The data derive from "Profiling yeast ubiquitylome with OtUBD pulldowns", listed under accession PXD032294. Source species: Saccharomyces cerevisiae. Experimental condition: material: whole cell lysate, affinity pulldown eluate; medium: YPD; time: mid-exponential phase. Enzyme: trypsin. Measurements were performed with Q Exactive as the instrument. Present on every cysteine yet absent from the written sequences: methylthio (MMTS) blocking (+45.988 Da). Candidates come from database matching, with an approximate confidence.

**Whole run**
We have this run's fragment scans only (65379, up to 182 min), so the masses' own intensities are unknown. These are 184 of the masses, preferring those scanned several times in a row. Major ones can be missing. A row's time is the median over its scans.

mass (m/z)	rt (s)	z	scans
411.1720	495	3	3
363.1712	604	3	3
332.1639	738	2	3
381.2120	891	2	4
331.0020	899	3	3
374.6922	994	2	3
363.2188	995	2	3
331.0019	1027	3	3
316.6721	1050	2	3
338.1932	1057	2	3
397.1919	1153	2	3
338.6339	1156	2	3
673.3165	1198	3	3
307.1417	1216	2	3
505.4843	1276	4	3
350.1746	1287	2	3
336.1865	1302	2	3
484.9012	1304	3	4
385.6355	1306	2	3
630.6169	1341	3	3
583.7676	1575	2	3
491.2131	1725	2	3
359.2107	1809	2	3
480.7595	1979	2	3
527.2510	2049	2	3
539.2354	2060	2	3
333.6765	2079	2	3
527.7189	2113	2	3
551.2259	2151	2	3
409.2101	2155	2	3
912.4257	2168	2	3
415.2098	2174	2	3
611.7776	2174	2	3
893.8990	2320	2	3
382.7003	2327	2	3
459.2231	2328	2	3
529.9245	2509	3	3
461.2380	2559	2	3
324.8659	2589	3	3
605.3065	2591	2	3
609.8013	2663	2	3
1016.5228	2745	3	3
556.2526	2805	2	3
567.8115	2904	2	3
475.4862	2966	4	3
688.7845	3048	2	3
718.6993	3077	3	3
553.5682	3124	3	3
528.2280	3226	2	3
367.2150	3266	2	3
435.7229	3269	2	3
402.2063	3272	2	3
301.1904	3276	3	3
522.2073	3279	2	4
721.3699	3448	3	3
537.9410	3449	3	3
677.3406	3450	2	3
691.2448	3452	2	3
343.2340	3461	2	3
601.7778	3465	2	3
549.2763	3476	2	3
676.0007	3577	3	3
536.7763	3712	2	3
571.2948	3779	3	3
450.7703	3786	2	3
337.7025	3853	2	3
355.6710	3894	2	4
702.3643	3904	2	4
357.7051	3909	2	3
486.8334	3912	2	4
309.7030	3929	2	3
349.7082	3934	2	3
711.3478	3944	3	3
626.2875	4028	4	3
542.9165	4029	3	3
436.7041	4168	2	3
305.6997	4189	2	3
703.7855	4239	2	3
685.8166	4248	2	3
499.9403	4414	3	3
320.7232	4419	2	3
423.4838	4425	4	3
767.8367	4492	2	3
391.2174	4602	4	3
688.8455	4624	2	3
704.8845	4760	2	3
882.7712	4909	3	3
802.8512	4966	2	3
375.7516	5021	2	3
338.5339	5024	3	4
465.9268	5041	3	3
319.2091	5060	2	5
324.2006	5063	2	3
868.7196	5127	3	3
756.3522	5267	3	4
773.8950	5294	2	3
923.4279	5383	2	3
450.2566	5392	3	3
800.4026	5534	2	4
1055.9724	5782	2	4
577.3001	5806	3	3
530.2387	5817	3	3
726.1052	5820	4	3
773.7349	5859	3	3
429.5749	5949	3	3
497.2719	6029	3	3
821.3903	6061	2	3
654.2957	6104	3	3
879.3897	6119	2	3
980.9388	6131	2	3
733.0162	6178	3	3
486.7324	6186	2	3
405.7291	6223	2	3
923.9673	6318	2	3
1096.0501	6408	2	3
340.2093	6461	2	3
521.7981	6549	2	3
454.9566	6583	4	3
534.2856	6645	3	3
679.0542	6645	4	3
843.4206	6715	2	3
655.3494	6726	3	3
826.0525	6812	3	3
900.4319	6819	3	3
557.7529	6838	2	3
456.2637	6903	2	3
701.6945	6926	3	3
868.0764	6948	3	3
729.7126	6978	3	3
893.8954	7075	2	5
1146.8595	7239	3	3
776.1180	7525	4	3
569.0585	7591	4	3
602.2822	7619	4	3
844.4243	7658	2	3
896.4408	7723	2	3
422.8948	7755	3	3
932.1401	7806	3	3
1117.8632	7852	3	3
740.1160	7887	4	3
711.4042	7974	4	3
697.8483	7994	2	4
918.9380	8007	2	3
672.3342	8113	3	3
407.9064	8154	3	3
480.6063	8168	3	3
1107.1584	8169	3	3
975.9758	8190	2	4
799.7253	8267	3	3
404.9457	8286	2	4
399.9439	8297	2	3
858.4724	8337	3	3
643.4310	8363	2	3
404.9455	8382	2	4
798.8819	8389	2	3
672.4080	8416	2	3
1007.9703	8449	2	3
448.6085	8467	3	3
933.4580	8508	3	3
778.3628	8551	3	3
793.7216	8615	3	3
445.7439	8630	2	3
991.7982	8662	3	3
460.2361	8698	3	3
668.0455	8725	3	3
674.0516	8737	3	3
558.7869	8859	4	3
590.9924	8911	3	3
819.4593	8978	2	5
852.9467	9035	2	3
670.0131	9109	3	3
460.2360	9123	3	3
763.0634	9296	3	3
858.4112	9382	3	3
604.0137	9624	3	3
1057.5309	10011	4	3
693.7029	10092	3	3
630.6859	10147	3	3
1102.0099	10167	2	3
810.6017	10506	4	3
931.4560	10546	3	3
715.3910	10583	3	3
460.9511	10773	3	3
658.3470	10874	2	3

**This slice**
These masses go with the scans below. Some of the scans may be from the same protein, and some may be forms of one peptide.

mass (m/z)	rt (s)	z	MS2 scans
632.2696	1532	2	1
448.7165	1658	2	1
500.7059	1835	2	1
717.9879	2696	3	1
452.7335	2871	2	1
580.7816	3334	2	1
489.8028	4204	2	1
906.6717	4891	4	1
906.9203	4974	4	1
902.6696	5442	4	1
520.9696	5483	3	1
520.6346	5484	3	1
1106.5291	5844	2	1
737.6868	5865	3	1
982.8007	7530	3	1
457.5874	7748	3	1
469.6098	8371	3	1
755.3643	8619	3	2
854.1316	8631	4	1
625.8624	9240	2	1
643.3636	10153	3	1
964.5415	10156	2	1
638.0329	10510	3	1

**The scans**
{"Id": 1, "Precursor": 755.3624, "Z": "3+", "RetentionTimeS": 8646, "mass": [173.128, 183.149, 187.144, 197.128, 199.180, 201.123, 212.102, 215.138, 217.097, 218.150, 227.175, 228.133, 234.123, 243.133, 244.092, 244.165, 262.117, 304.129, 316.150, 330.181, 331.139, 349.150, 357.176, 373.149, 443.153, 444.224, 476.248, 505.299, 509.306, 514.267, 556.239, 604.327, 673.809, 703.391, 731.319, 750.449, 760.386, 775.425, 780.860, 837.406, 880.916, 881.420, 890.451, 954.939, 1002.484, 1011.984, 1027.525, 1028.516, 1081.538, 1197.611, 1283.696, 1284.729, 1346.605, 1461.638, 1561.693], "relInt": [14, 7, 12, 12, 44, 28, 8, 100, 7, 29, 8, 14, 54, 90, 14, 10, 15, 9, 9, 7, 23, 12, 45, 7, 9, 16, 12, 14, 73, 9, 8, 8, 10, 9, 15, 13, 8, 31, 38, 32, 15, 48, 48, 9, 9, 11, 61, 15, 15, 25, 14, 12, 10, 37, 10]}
Ion assignments: {"218.150": "y2 +AK", "505.299": "y5 +SSL", "775.425": "y9", "890.451": "y10 +D", "1027.525": "y11 +H", "514.267": "y11++", "1197.611": "y13 +GL", "1346.605": "y14 +C", "673.809": "y14++", "1461.638": "y15 +D", "731.319": "y15++", "780.860": "y16++ +V", "837.406": "y17++ +I", "880.916": "y18++ +S", "243.133": "b2 +LE", "357.176": "b3 +N", "201.123": "y2-NH3", "1002.484": "y20-H2O++", "215.138": "a2", "234.123": "internal-NF-CO", "244.092": "internal-EN", "262.117": "internal-NF", "331.139": "internal-NFS-H2O", "349.150": "internal-NFS"}
Putative IDs:
1. LENFSIVDCGLHDGGGVSSLAK: 99%
From: Ubiquitin fusion degradation protein 4 (UFD4, P33202)

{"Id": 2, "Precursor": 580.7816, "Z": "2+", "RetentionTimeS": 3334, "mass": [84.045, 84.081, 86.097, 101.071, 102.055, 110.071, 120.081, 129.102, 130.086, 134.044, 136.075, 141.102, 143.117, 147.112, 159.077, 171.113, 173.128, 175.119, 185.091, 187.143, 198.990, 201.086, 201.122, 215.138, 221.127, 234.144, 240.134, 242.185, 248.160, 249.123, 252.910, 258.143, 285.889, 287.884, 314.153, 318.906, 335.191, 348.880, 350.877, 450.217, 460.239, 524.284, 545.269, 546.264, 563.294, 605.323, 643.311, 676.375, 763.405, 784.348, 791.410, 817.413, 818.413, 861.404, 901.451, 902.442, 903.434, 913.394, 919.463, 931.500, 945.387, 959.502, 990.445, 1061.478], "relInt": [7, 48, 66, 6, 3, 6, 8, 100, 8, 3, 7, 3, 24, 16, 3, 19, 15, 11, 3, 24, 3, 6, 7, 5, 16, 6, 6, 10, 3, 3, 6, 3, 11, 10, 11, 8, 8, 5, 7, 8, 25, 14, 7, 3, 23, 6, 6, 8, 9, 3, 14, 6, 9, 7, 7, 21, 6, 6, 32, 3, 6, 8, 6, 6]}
Ion assignments: {"147.112": "y1 +K", "234.144": "y2 +S", "460.239": "y4 +PE", "861.404": "y7 +TNW", "990.445": "y8 +E", "1061.478": "y9 +A", "171.113": "b2 +VA", "129.102": "y1-H2O", "130.086": "y1-NH3", "143.117": "a2", "84.045": "imm. E-H2O", "84.081": "imm. K-NH3", "102.055": "imm. E"}
Putative IDs:
1. VAETNWPESK: 99%
From: Zinc-regulated transporter 2 (ZRT2, Q12436)

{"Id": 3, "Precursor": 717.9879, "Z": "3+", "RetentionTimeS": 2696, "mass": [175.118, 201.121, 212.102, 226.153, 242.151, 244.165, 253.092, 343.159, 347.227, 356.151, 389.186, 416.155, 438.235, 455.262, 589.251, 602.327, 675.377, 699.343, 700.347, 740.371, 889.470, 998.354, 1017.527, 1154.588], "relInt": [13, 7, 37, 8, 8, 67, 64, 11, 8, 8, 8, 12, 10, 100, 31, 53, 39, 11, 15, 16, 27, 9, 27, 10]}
Ion assignments: {"175.118": "y1 +R", "675.377": "y6", "889.470": "y8 +DV", "1017.527": "y9 +Q", "1154.588": "y10 +H", "253.092": "b2 +DH", "416.155": "b3 +Y", "998.354": "b8", "343.159": "internal-QDV"}
Putative IDs:
1. DHYSHENDHQDVSQLATR: 90%
From: Zinc-regulated transporter 2 (ZRT2, Q12436)

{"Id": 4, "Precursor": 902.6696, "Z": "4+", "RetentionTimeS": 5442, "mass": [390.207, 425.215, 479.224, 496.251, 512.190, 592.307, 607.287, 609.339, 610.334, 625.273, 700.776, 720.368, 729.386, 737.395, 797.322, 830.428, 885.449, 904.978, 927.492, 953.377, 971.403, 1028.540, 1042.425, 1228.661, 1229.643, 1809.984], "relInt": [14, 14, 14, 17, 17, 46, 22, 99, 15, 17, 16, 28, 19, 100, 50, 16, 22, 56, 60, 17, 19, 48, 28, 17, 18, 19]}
Ion assignments: {"729.386": "y6", "830.428": "y7 +T", "927.492": "y8 +P", "1028.540": "y9 +T", "1228.661": "y11 +SL", "904.978": "y17++", "512.190": "b4", "625.273": "b5 +L", "797.322": "b7 +GD", "971.403": "b9 +SS", "1042.425": "b10 +A", "953.377": "b9-H2O"}
Putative IDs:
1. HQMDLGDSSANGNANGASAPN[Deamidated]GPTISLTPTPNENKK with an M+1 precursor: 85%
From: GTP-binding protein YPT31/YPT8 (YPT31, P38555)

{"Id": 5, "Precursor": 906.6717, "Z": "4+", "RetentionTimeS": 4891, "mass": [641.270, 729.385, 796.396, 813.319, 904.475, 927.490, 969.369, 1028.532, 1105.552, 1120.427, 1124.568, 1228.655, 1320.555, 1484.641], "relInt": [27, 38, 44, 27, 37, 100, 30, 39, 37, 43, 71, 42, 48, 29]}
Ion assignments: {"729.385": "y6", "927.490": "y8 +PT", "1028.532": "y9 +T", "1228.655": "y11 +SL", "904.475": "y17++", "641.270": "b5", "813.319": "b7 +GD", "969.369": "b9-H2O"}
Putative IDs:
1. HQM[Oxidation]DLGDSSAN[Deamidated]GNANGASAPNGPTISLTPTPNENKK with an M+1 precursor: 25%
2. HQM[Oxidation]DLGDSSANGNAN[Deamidated]GASAPNGPTISLTPTPNENKK with an M+1 precursor: 25%
3. HQM[Oxidation]DLGDSSANGN[Deamidated]ANGASAPNGPTISLTPTPNENKK with an M+1 precursor: 5%
From: GTP-binding protein YPT31/YPT8 (YPT31, P38555), if the peptide is right

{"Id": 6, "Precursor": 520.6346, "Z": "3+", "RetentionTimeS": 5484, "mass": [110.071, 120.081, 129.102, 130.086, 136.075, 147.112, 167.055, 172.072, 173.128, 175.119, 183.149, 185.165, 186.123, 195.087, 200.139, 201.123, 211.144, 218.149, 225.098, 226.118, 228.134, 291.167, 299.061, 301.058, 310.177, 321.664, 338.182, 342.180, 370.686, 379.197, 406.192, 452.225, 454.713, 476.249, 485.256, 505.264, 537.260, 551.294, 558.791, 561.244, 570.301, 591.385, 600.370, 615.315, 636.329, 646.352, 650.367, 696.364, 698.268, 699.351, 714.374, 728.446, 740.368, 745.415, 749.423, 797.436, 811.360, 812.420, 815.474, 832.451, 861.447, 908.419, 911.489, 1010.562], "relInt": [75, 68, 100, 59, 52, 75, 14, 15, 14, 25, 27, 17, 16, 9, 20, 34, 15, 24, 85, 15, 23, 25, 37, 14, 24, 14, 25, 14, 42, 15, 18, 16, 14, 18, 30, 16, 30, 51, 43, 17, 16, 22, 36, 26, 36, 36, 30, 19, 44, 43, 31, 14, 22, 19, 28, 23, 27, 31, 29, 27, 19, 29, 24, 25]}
Ion assignments: {"147.112": "y1 +K", "218.149": "y2 +A", "591.385": "y5 +FIL", "728.446": "y6 +H", "815.474": "y7 +S", "186.123": "b3++ +RIT", "646.352": "b6 +SST", "745.415": "b7 +V", "832.451": "b8 +S", "485.256": "b9++ +H", "558.791": "b10++ +F", "129.102": "y1-H2O", "130.086": "y1-NH3", "200.139": "y2-H2O", "201.123": "y2-NH3", "476.249": "b9-H2O++", "110.071": "imm. H", "120.081": "imm. F"}
Putative IDs:
1. RITSSTVSHFILAK: 99%
From: Ubiquitin fusion degradation protein 4 (UFD4, P33202)

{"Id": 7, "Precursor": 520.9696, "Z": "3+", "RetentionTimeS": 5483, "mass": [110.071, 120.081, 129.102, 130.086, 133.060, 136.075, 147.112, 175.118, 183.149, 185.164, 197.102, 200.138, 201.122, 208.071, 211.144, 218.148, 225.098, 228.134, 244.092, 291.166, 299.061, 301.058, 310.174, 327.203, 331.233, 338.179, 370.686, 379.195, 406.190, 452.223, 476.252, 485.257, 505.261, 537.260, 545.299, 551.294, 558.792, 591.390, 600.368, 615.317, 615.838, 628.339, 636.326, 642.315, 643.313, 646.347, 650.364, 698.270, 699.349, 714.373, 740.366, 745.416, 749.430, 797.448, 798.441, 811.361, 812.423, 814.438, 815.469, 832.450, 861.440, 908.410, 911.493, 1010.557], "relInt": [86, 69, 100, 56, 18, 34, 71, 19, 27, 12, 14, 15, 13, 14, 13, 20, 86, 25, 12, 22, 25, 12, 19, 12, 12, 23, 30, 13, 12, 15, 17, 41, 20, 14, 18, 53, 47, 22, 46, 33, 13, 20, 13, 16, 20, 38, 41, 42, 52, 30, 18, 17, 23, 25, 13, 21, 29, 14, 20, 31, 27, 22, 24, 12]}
Ion assignments: {"147.112": "y1 +K", "218.148": "y2 +A", "331.233": "y3 +L", "591.390": "y5 +FI", "815.469": "y7 +SH", "545.299": "b5", "646.347": "b6 +T", "745.416": "b7 +V", "832.450": "b8 +S", "485.257": "b9++ +H", "558.792": "b10++ +F", "129.102": "y1-H2O", "130.086": "y1-NH3", "200.138": "y2-H2O", "201.122": "y2-NH3", "798.441": "y7-NH3", "628.339": "b6-H2O", "814.438": "b8-H2O", "476.252": "b9-H2O++", "110.071": "imm. H", "120.081": "imm. F"}
Putative IDs:
1. RITSSTVSHFILAK with an M+1 precursor: 99%
From: Ubiquitin fusion degradation protein 4 (UFD4, P33202)

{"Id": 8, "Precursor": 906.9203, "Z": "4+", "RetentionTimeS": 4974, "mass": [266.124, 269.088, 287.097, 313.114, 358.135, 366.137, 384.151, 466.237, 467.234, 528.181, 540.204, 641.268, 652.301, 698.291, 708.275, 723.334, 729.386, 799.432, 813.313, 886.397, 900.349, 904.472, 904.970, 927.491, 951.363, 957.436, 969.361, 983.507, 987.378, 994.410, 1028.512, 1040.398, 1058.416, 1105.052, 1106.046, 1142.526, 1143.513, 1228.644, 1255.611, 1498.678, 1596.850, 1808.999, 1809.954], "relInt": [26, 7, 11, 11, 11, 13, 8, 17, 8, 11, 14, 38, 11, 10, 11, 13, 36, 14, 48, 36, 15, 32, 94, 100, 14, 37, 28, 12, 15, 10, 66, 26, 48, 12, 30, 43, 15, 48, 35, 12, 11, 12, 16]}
Ion assignments: {"729.386": "y6", "927.491": "y8 +PT", "1228.644": "y11 +SLT", "1596.850": "y15", "904.472": "y17++ +PN", "983.507": "y19++ +SA", "1105.052": "y22++ +N[Deamidated]GA", "266.124": "b2 +HQ", "528.181": "b4 +M[Oxidation]D", "641.268": "b5 +L", "698.291": "b6 +G", "813.313": "b7 +D", "900.349": "b8 +S", "987.378": "b9 +S", "1058.416": "b10 +A", "969.361": "b9-H2O", "1040.398": "b10-H2O", "358.135": "internal-NEN", "904.970": "y17++ 13C"}
Putative IDs:
1. HQM[Oxidation]DLGDSSANGNAN[Deamidated]GASAPNGPTISLTPTPNENKK with an M+2 precursor: 40%
2. HQM[Oxidation]DLGDSSANGNANGASAPN[Deamidated]GPTISLTPTPNENKK with an M+2 precursor: 35%
3. HQM[Oxidation]DLGDSSAN[Deamidated]GNANGASAPNGPTISLTPTPNENKK with an M+2 precursor: 10%
From: GTP-binding protein YPT31/YPT8 (YPT31, P38555)

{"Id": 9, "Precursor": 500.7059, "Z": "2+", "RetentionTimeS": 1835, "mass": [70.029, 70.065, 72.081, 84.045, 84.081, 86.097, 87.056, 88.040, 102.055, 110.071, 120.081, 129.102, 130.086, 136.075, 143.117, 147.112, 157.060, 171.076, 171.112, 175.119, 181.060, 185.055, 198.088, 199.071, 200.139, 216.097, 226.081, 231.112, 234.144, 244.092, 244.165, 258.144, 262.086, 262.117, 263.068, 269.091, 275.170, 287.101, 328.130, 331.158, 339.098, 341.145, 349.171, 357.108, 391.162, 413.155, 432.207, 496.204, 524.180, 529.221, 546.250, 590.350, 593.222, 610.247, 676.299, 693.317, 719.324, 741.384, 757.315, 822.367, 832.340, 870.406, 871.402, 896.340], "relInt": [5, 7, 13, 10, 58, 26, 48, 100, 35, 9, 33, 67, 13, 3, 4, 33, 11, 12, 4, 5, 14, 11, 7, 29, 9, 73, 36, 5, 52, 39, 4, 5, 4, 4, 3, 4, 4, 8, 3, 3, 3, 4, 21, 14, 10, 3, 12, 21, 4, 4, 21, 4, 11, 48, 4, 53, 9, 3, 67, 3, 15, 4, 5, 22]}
Ion assignments: {"147.112": "y1 +K", "234.144": "y2 +S", "349.171": "y3 +D", "496.204": "y4 +M[Oxidation]", "610.247": "y5 +N", "757.315": "y6 +F", "244.092": "b2 +NE", "391.162": "b3 +F", "129.102": "y1-H2O", "130.086": "y1-NH3", "331.158": "y3-H2O", "432.207": "y4-CH4SO", "546.250": "y5-CH4SO", "593.222": "y5-NH3", "693.317": "y6-CH4SO", "226.081": "b2-H2O", "87.056": "a1", "216.097": "a2", "262.086": "internal-NM[Oxidation]", "262.117": "internal-FN", "263.068": "internal-M[Oxidation]D", "524.180": "internal-FNM[Oxidation]D", "84.045": "imm. E-H2O", "84.081": "imm. K-NH3", "88.040": "imm. D", "102.055": "imm. E", "120.081": "imm. F"}
Putative IDs:
1. NEFNM[Oxidation]DSK: 99%
From: GTP-binding protein YPT31/YPT8 (YPT31, P38555)

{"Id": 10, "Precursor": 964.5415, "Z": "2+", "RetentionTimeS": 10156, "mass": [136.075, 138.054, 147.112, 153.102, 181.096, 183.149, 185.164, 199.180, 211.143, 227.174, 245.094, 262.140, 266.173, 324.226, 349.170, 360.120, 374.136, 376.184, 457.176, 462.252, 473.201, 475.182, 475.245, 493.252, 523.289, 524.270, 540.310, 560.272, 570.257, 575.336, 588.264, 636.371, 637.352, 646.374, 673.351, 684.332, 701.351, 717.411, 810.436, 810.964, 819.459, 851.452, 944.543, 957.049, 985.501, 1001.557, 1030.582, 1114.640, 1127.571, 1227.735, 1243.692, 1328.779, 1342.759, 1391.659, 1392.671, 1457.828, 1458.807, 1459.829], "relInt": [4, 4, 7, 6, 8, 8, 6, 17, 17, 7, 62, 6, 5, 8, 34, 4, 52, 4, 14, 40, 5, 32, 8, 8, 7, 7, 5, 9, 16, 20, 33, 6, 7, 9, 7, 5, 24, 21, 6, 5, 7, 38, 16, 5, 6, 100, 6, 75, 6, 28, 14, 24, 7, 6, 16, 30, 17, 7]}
Ion assignments: {"147.112": "y1 +K", "262.140": "y2 +D", "349.170": "y3 +S", "462.252": "y4 +L", "575.336": "y5 +I", "646.374": "y6 +A", "717.411": "y7 +A", "944.543": "y9 +NI", "1001.557": "y10 +G", "1114.640": "y11 +I", "1227.735": "y12 +L", "1328.779": "y13 +T", "1457.828": "y14 +E", "851.452": "y16++ +PM[Oxidation]", "227.174": "b2 +II", "324.226": "b3 +P", "701.351": "b6 +M[Oxidation]ET", "819.459": "y16-CH4SO++", "637.352": "b6-CH4SO", "199.180": "a2", "183.149": "internal-IP-CO", "211.143": "internal-IP", "245.094": "internal-PM[Oxidation]", "374.136": "internal-PM[Oxidation]E", "475.182": "internal-PM[Oxidation]ET", "588.264": "internal-PM[Oxidation]ETL"}
Putative IDs:
1. IIPM[Oxidation]ETLIGNIAAILSDK: 99%
From: Ubiquitin fusion degradation protein 4 (UFD4, P33202)

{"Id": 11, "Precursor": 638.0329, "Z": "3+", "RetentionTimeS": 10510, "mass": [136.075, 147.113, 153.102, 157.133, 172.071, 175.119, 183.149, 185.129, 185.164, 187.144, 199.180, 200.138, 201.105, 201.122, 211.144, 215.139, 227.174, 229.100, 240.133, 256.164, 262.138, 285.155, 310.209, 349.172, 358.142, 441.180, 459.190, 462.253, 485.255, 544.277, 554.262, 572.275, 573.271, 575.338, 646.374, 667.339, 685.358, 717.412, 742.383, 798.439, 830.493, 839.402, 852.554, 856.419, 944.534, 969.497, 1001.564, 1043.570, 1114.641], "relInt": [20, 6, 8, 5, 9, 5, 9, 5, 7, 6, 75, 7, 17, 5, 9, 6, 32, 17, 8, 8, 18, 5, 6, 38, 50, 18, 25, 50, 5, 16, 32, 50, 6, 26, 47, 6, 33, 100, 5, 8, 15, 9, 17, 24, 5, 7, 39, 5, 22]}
Against scan 10, the neutral mass is about 15.99 Da lighter. Shared peaks include that scan's y3, y4, y5, y6, y7, y9, y10 and y11. Moved by the same mass: scan 10's b6 to 685.358.
Ion assignments: {"147.113": "y1 +K", "262.138": "y2 +D", "349.172": "y3 +S", "462.253": "y4 +L", "575.338": "y5 +I", "646.374": "y6 +A", "717.412": "y7 +A", "830.493": "y8 +I", "944.534": "y9 +N", "1001.564": "y10 +G", "1114.641": "y11 +I", "227.174": "b2 +II", "685.358": "b6", "798.439": "b7 +L", "667.339": "b6-H2O", "199.180": "a2", "157.133": "internal-IA-CO", "172.071": "internal-GN", "183.149": "internal-IP-CO", "185.129": "internal-IA", "187.144": "internal-TL-CO", "201.105": "internal-PM-CO", "201.122": "internal-LS", "211.144": "internal-IP", "215.139": "internal-TL", "229.100": "internal-PM", "256.164": "internal-IAA", "285.155": "internal-IGN", "358.142": "internal-PME", "459.190": "internal-PMET", "572.275": "internal-PMETL"}
Putative IDs:
1. IIPMETLIGNIAAILSDK: 99%
From: Ubiquitin fusion degradation protein 4 (UFD4, P33202)

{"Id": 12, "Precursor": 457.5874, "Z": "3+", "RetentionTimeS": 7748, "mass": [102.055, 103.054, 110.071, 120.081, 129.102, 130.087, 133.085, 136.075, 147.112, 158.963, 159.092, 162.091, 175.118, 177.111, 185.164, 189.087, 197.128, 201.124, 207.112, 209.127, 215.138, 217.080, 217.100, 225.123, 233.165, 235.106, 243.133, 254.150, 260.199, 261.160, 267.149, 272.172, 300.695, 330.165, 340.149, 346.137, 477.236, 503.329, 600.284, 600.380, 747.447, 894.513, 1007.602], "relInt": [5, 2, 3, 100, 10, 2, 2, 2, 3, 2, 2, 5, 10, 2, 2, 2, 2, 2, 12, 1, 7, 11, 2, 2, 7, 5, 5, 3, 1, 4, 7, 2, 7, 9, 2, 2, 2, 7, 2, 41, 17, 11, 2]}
Ion assignments: {"175.118": "y1 +R", "503.329": "y4 +SIK", "600.380": "y5 +P", "300.695": "y5++", "747.447": "y6 +F", "894.513": "y7 +F", "1007.602": "y8 +L", "235.106": "b2 +FS", "477.236": "b4 +EL", "217.100": "b2-H2O", "346.137": "b3-H2O", "207.112": "a2", "189.087": "internal-SE-CO", "201.124": "internal-SI", "215.138": "internal-EL-CO", "217.080": "internal-SE", "225.123": "internal-EL-H2O", "233.165": "internal-LF-CO", "243.133": "internal-EL", "261.160": "internal-LF", "330.165": "internal-SEL", "102.055": "imm. E", "120.081": "imm. F"}
Putative IDs:
1. FSELFFPSIKR: 99%
From: Ubiquitin fusion degradation protein 4 (UFD4, P33202)

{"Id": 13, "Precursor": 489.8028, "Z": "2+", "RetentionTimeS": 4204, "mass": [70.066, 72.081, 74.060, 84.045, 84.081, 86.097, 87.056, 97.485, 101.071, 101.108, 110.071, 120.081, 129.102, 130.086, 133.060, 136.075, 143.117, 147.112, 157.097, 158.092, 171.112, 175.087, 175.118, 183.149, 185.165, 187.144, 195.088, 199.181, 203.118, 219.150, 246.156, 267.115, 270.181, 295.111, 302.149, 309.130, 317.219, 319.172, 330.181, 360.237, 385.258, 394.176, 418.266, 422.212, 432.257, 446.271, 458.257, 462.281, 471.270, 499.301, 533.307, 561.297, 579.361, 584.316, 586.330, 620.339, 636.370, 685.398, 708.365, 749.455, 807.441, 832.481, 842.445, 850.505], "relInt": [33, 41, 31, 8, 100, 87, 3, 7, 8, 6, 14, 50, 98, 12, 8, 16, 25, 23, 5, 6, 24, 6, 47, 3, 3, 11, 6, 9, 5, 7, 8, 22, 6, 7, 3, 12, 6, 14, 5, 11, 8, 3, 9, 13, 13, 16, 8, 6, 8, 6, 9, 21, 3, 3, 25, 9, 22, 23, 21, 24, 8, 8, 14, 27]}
Ion assignments: {"147.112": "y1 +K", "317.219": "y3 +GL", "418.266": "y4 +T", "636.370": "y6 +FA", "749.455": "y7 +I", "850.505": "y8 +T", "832.481": "b8", "129.102": "y1-H2O", "130.086": "y1-NH3", "101.108": "a1", "74.060": "imm. T", "84.081": "imm. K-NH3", "86.097": "imm. L/I", "120.081": "imm. F"}
Putative IDs:
1. KTIFATGLK: 99%
From: Ubiquitin fusion degradation protein 4 (UFD4, P33202)

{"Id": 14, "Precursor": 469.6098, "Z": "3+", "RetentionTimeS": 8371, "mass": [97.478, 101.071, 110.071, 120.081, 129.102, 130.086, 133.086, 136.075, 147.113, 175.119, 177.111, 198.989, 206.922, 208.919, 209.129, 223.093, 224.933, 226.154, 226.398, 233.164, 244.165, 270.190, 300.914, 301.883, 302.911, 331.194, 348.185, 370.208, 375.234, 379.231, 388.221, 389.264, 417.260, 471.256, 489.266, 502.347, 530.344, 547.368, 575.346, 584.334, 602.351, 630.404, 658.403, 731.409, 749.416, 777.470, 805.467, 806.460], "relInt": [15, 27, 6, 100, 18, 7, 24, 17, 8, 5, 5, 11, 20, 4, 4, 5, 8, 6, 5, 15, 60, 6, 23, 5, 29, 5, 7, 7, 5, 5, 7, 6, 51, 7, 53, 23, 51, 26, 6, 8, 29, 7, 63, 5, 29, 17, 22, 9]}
Ion assignments: {"147.113": "y1 +K", "244.165": "y2 +P", "331.194": "y3 +S", "388.221": "y4 +G", "489.266": "y5 +T", "602.351": "y6 +L", "749.416": "y7 +F", "270.190": "b2 +RL", "417.260": "b3 +F", "530.344": "b4 +L", "658.403": "b5 +Q", "805.467": "b6 +F", "129.102": "y1-H2O", "130.086": "y1-NH3", "226.154": "y2-H2O", "370.208": "y4-H2O", "471.256": "y5-H2O", "584.334": "y6-H2O", "731.409": "y7-H2O", "389.264": "a3", "502.347": "a4", "630.404": "a5", "777.470": "a6", "101.071": "imm. Q", "120.081": "imm. F"}
Putative IDs:
1. RLFLQFLTGSPK: 99%
From: Ubiquitin fusion degradation protein 4 (UFD4, P33202)

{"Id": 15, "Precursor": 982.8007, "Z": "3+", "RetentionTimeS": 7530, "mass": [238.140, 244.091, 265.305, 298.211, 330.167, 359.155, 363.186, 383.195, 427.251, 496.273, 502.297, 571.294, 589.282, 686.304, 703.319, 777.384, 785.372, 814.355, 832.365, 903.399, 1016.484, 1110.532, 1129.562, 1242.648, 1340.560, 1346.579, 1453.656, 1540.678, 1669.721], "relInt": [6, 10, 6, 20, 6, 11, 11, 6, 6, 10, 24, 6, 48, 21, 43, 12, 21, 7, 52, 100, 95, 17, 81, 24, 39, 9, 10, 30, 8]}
Ion assignments: {"363.186": "y3 +SEK", "589.282": "y5 +PE", "703.319": "y6 +N", "832.365": "y7 +E", "903.399": "y8 +A", "1016.484": "y9 +L", "1129.562": "y10 +L", "1242.648": "y11 +I", "686.304": "b7", "785.372": "b8 +V", "1346.579": "b13", "814.355": "y7-H2O", "383.195": "b4-NH3", "244.091": "internal-NE", "298.211": "internal-LLA", "359.155": "internal-DKD", "427.251": "internal-LLAE"}
Putative IDs:
1. GVDKDGNVGNFNETEQILLAENPESEK: 90%
From: Phosphatidylinositol-3-phosphatase SAC1 (SAC1, P32368)

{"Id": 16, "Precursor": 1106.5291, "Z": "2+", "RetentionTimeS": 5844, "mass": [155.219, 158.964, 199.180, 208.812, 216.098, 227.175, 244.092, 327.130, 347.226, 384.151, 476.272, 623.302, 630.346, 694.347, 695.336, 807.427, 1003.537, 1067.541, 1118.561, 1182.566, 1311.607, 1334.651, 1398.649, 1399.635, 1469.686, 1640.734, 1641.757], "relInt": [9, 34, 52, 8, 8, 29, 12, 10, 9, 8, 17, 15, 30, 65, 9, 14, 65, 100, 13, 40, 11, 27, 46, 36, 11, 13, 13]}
Ion assignments: {"347.226": "y3 +SLK", "476.272": "y4 +E", "623.302": "y5 +M[Oxidation]", "694.347": "y6 +A", "807.427": "y7 +I", "1067.541": "y9 +PY", "1182.566": "y10 +D", "1311.607": "y11 +E", "1398.649": "y12 +S", "1469.686": "y13 +A", "1640.734": "y15 +GN", "227.175": "b2 +LI", "630.346": "y6-CH4SO", "1003.537": "y9-CH4SO", "1334.651": "y12-CH4SO", "199.180": "a2", "216.098": "internal-NT", "244.092": "internal-EN"}
Putative IDs:
1. LIENTGNASEDPYIAM[Oxidation]ESLK with an M+1 precursor: 98%
From: Ubiquitin fusion degradation protein 4 (UFD4, P33202)

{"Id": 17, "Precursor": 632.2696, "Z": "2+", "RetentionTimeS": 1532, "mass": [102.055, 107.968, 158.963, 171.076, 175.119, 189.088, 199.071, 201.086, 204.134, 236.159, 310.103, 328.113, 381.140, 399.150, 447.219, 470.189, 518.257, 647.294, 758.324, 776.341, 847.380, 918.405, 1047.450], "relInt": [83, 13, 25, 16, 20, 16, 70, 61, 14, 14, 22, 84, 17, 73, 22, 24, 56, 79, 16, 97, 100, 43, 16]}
Ion assignments: {"204.134": "y2 +GK", "447.219": "y4 +NE", "518.257": "y5 +A", "647.294": "y6 +E", "776.341": "y7 +E", "847.380": "y8 +A", "918.405": "y9 +A", "1047.450": "y10 +E", "758.324": "y7-H2O", "199.071": "b2-H2O", "328.113": "b3-H2O", "399.150": "b4-H2O", "470.189": "b5-H2O", "102.055": "a1", "189.088": "a2", "201.086": "internal-EA"}
Putative IDs:
1. ESEAAEEANEGK: 99%
From: Ubiquitin fusion degradation protein 4 (UFD4, P33202)

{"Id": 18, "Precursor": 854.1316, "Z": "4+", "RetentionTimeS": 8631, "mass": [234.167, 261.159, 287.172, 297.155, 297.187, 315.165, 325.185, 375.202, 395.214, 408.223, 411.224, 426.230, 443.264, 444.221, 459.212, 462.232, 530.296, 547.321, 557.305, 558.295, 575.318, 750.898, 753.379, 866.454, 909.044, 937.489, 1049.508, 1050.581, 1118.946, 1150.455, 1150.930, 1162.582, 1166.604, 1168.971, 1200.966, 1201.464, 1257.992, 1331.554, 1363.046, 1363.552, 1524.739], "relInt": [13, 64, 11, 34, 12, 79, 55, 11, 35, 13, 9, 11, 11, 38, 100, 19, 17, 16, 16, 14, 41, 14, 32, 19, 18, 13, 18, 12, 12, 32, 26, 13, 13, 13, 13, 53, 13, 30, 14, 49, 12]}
Ion assignments: {"459.212": "y3 +HM[Oxidation]R", "1150.930": "y19++", "1201.464": "y20++ +T", "1257.992": "y21++ +L", "1363.552": "y23++ +PN", "261.159": "b2 +FL", "375.202": "b3 +N", "462.232": "b4 +S", "575.318": "b5 +L", "395.214": "y3-CH4SO", "1331.554": "y23-CH4SO++", "444.221": "b4-H2O", "557.305": "b5-H2O", "558.295": "b5-NH3", "547.321": "a5", "297.155": "internal-LNS-H2O", "315.165": "internal-LNS", "325.185": "internal-IPN", "426.230": "internal-PNLT"}
Putative IDs:
1. FLNSLIPNLTSSSTEADREEEEN[Deamidated]CLDHM[Oxidation]R: 55%
2. FLNSLIPNLTSSSTEADREEEENCLDHM[Oxidation]R with an M+1 precursor: 20%
3. FLNSLIPN[Deamidated]LTSSSTEADREEEENCLDHM[Oxidation]R: 15%
The extra dalton could be deamidation or an isotope peak.
From: Ubiquitin fusion degradation protein 4 (UFD4, P33202)

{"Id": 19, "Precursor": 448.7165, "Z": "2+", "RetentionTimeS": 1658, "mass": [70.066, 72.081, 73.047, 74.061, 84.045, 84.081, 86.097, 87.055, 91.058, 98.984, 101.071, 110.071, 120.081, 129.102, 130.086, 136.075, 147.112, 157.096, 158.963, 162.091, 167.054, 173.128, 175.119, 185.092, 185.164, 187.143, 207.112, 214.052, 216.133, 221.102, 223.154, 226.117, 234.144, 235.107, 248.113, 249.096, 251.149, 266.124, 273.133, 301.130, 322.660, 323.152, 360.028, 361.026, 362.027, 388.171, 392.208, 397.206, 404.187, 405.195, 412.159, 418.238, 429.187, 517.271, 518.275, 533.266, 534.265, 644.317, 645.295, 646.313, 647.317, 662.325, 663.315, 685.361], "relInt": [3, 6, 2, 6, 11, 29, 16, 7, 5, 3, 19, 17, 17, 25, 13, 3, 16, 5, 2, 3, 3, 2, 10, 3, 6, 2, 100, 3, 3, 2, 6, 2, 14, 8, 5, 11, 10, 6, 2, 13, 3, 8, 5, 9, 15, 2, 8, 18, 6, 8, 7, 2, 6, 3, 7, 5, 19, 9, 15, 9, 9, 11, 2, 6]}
Ion assignments: {"147.112": "y1 +K", "234.144": "y2 +S", "397.206": "y3 +Y", "534.265": "y4 +H", "662.325": "y5 +Q", "405.195": "y6++ +F", "235.107": "b2 +SF", "129.102": "y1-H2O", "130.086": "y1-NH3", "216.133": "y2-H2O", "644.317": "y5-H2O", "645.295": "y5-NH3", "322.660": "y5-H2O++", "323.152": "y5-NH3++", "207.112": "a2", "266.124": "internal-QH", "273.133": "internal-HY-CO", "301.130": "internal-HY", "429.187": "internal-QHY", "84.045": "imm. Q-NH3", "84.081": "imm. K-NH3", "101.071": "imm. Q", "110.071": "imm. H", "120.081": "imm. F", "136.075": "imm. Y"}
Putative IDs:
1. SFQHYSK: 99%
From: Ubiquitin fusion degradation protein 4 (UFD4, P33202)

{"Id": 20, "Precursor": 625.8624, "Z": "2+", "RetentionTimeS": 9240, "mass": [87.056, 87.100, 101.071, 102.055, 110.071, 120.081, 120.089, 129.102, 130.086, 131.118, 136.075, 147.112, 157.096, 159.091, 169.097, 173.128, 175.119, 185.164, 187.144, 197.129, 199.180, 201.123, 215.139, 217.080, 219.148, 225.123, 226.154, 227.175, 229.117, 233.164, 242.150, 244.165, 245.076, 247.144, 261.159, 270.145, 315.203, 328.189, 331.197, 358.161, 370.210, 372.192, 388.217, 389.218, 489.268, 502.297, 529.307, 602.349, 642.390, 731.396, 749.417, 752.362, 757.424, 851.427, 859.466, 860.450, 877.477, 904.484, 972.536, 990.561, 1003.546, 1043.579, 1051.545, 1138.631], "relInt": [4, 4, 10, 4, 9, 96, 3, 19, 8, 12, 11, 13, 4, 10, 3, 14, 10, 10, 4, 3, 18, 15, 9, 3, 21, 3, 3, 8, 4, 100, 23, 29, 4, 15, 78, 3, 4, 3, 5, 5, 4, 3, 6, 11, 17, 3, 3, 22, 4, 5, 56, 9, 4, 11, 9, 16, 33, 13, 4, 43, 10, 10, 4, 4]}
Relative to scan 14, this peptide measures about 156.10 Da lighter. The peaks in common include that scan's y1, y2, y3, y4, y5, y6 and y7. Moved by the same mass: scan 14's b3 to 261.159 (b2 here), b5 to 502.297 (b4 here).
Ion assignments: {"147.112": "y1 +K", "244.165": "y2 +P", "331.197": "y3 +S", "388.217": "y4 +G", "489.268": "y5 +T", "602.349": "y6 +L", "749.417": "y7 +F", "877.477": "y8 +Q", "990.561": "y9 +L", "261.159": "b2 +LF", "502.297": "b4 +LQ", "129.102": "y1-H2O", "130.086": "y1-NH3", "226.154": "y2-H2O", "370.210": "y4-H2O", "859.466": "y8-H2O", "860.450": "y8-NH3", "233.164": "a2", "187.144": "internal-LT-CO", "197.129": "internal-LT-H2O", "215.139": "internal-LT", "242.150": "internal-LQ", "389.218": "internal-FLQ", "101.071": "imm. Q", "120.081": "imm. F"}
Putative IDs:
1. LFLQFLTGSPK: 99%
From: Ubiquitin fusion degradation protein 4 (UFD4, P33202)

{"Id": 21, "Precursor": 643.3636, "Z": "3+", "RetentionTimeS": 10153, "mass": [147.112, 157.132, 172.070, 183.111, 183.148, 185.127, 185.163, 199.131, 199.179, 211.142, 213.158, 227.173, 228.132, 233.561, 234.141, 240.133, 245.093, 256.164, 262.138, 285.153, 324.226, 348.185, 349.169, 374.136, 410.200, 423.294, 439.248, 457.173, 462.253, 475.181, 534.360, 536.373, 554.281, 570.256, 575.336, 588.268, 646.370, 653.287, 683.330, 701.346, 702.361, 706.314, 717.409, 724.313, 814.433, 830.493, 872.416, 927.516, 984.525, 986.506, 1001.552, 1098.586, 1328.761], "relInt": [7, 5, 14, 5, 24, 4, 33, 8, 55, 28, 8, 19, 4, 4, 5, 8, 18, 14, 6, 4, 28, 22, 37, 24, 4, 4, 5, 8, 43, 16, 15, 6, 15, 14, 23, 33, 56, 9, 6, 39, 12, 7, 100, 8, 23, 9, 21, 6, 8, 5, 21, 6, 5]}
The same neutral mass as scan 10, in a different charge state and at about the same time. Shared peaks include scan 10's y2, y3, y4, y5, y6, y7, y10 and y13.
Ion assignments: {"147.112": "y1 +K", "262.138": "y2 +D", "349.169": "y3 +S", "462.253": "y4 +L", "575.336": "y5 +I", "646.370": "y6 +A", "717.409": "y7 +A", "830.493": "y8 +I", "1001.552": "y10 +GN", "1328.761": "y13 +TLI", "227.173": "b2 +II", "324.226": "b3 +P", "701.346": "b6 +M[Oxidation]ET", "814.433": "b7 +L", "927.516": "b8 +I", "1098.586": "b10 +GN", "199.179": "a2", "157.132": "internal-IA-CO", "172.070": "internal-GN", "183.148": "internal-IP-CO", "185.127": "internal-IA", "211.142": "internal-IP", "228.132": "internal-NI", "245.093": "internal-PM[Oxidation]", "256.164": "internal-IAA", "285.153": "internal-IGN", "374.136": "internal-PM[Oxidation]E", "475.181": "internal-PM[Oxidation]ET", "588.268": "internal-PM[Oxidation]ETL"}
Putative IDs:
1. IIPM[Oxidation]ETLIGNIAAILSDK: 99%
From: Ubiquitin fusion degradation protein 4 (UFD4, P33202)

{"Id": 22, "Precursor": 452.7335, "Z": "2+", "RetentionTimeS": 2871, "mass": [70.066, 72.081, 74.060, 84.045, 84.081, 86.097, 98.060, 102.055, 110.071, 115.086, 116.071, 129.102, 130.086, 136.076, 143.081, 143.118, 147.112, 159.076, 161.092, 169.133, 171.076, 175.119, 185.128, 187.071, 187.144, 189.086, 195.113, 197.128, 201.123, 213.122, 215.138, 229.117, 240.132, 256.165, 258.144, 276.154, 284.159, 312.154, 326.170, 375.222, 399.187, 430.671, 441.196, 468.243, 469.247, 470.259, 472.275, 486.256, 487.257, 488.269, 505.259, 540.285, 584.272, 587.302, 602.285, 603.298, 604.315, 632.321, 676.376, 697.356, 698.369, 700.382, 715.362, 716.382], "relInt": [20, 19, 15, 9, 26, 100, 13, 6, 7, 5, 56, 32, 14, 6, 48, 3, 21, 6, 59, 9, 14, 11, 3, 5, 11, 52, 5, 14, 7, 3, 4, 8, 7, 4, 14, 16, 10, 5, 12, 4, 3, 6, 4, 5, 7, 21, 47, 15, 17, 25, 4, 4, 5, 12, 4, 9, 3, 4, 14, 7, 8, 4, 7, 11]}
Ion assignments: no assignments
Putative IDs: none found

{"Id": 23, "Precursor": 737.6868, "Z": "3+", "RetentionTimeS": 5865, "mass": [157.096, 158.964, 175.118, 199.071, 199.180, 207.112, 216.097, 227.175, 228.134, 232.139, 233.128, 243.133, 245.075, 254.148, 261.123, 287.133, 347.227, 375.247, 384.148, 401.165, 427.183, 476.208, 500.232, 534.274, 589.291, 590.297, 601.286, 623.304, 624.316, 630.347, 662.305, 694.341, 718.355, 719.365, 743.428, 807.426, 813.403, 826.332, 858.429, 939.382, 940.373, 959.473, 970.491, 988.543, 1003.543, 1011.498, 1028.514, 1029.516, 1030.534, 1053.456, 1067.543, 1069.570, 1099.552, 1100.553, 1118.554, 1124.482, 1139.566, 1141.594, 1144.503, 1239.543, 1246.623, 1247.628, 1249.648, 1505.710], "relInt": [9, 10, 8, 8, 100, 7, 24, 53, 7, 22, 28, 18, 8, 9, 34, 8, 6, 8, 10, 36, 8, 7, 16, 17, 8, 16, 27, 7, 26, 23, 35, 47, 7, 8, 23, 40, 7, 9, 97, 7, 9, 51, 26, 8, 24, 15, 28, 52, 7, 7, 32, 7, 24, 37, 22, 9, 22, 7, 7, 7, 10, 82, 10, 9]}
Ion assignments: {"347.227": "y3 +SLK", "623.304": "y5 +M[Oxidation]E", "694.341": "y6 +A", "807.426": "y7 +I", "970.491": "y8 +Y", "1067.543": "y9 +P", "534.274": "y9++", "227.175": "b2 +LI", "813.403": "b8", "1144.503": "b11 +SED", "630.347": "y6-CH4SO", "743.428": "y7-CH4SO", "1003.543": "y9-CH4SO", "199.180": "a2"}
Putative IDs:
1. LIENTGNASEDPYIAM[Oxidation]ESLK: 90%
From: Ubiquitin fusion degradation protein 4 (UFD4, P33202)

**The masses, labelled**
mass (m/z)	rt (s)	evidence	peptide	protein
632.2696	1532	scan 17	ESEAAEEANEGK	UFD4
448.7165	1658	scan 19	SFQHYSK	UFD4
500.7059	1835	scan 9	NEFNM[Oxidation]DSK	YPT31
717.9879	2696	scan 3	DHYSHENDHQDVSQLATR	ZRT2
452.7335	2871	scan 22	unknown	-
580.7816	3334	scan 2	VAETNWPESK	ZRT2
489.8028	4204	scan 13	KTIFATGLK	UFD4
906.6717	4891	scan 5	HQM[Oxidation]DLGDSSAN[Deamidated]GNANGASAPNGPTISLTPTPNENKK with an M+1 precursor (only a guess)	YPT31, if the peptide is right
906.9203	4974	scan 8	HQM[Oxidation]DLGDSSANGNAN[Deamidated]GASAPNGPTISLTPTPNENKK with an M+2 precursor (uncertain)	YPT31
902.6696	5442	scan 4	HQMDLGDSSANGNANGASAPN[Deamidated]GPTISLTPTPNENKK with an M+1 precursor	YPT31
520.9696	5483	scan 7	RITSSTVSHFILAK with an M+1 precursor	UFD4
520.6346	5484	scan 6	RITSSTVSHFILAK	UFD4
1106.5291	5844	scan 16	LIENTGNASEDPYIAM[Oxidation]ESLK with an M+1 precursor	UFD4
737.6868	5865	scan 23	LIENTGNASEDPYIAM[Oxidation]ESLK	UFD4
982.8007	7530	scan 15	GVDKDGNVGNFNETEQILLAENPESEK	SAC1
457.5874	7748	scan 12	FSELFFPSIKR	UFD4
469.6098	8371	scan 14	RLFLQFLTGSPK	UFD4
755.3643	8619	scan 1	LENFSIVDCGLHDGGGVSSLAK	UFD4
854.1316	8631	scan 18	FLNSLIPNLTSSSTEADREEEEN[Deamidated]CLDHM[Oxidation]R (uncertain)	UFD4
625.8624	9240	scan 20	LFLQFLTGSPK	UFD4
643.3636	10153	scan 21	IIPM[Oxidation]ETLIGNIAAILSDK	UFD4
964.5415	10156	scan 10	IIPM[Oxidation]ETLIGNIAAILSDK	UFD4
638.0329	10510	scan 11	IIPMETLIGNIAAILSDK	UFD4

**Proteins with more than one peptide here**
- Scans 1, 6, 7, 10, 11, 12, 13, 14, 16, 17, 18, 19, 20, 21 and 23: 11 peptides of Ubiquitin fusion degradation protein 4 (UFD4, P33202). These scans cover residues 175-194, 211-228, 441-447, 597-607, 772-785, 809-830, 880-908, 964-975, 1108-1116 and 1403-1414 of its 1483 residues.
- Scans 2 and 3: 2 peptides of Zinc-regulated transporter 2 (ZRT2, Q12436). These scans cover residues 233-250 and 313-322 of its 422 residues.
- Scans 4, 8 and 9: 2 peptides of GTP-binding protein YPT31/YPT8 (YPT31, P38555). These scans cover residues 36-43 and 181-216 of its 223 residues. Scan 5 may belong here too.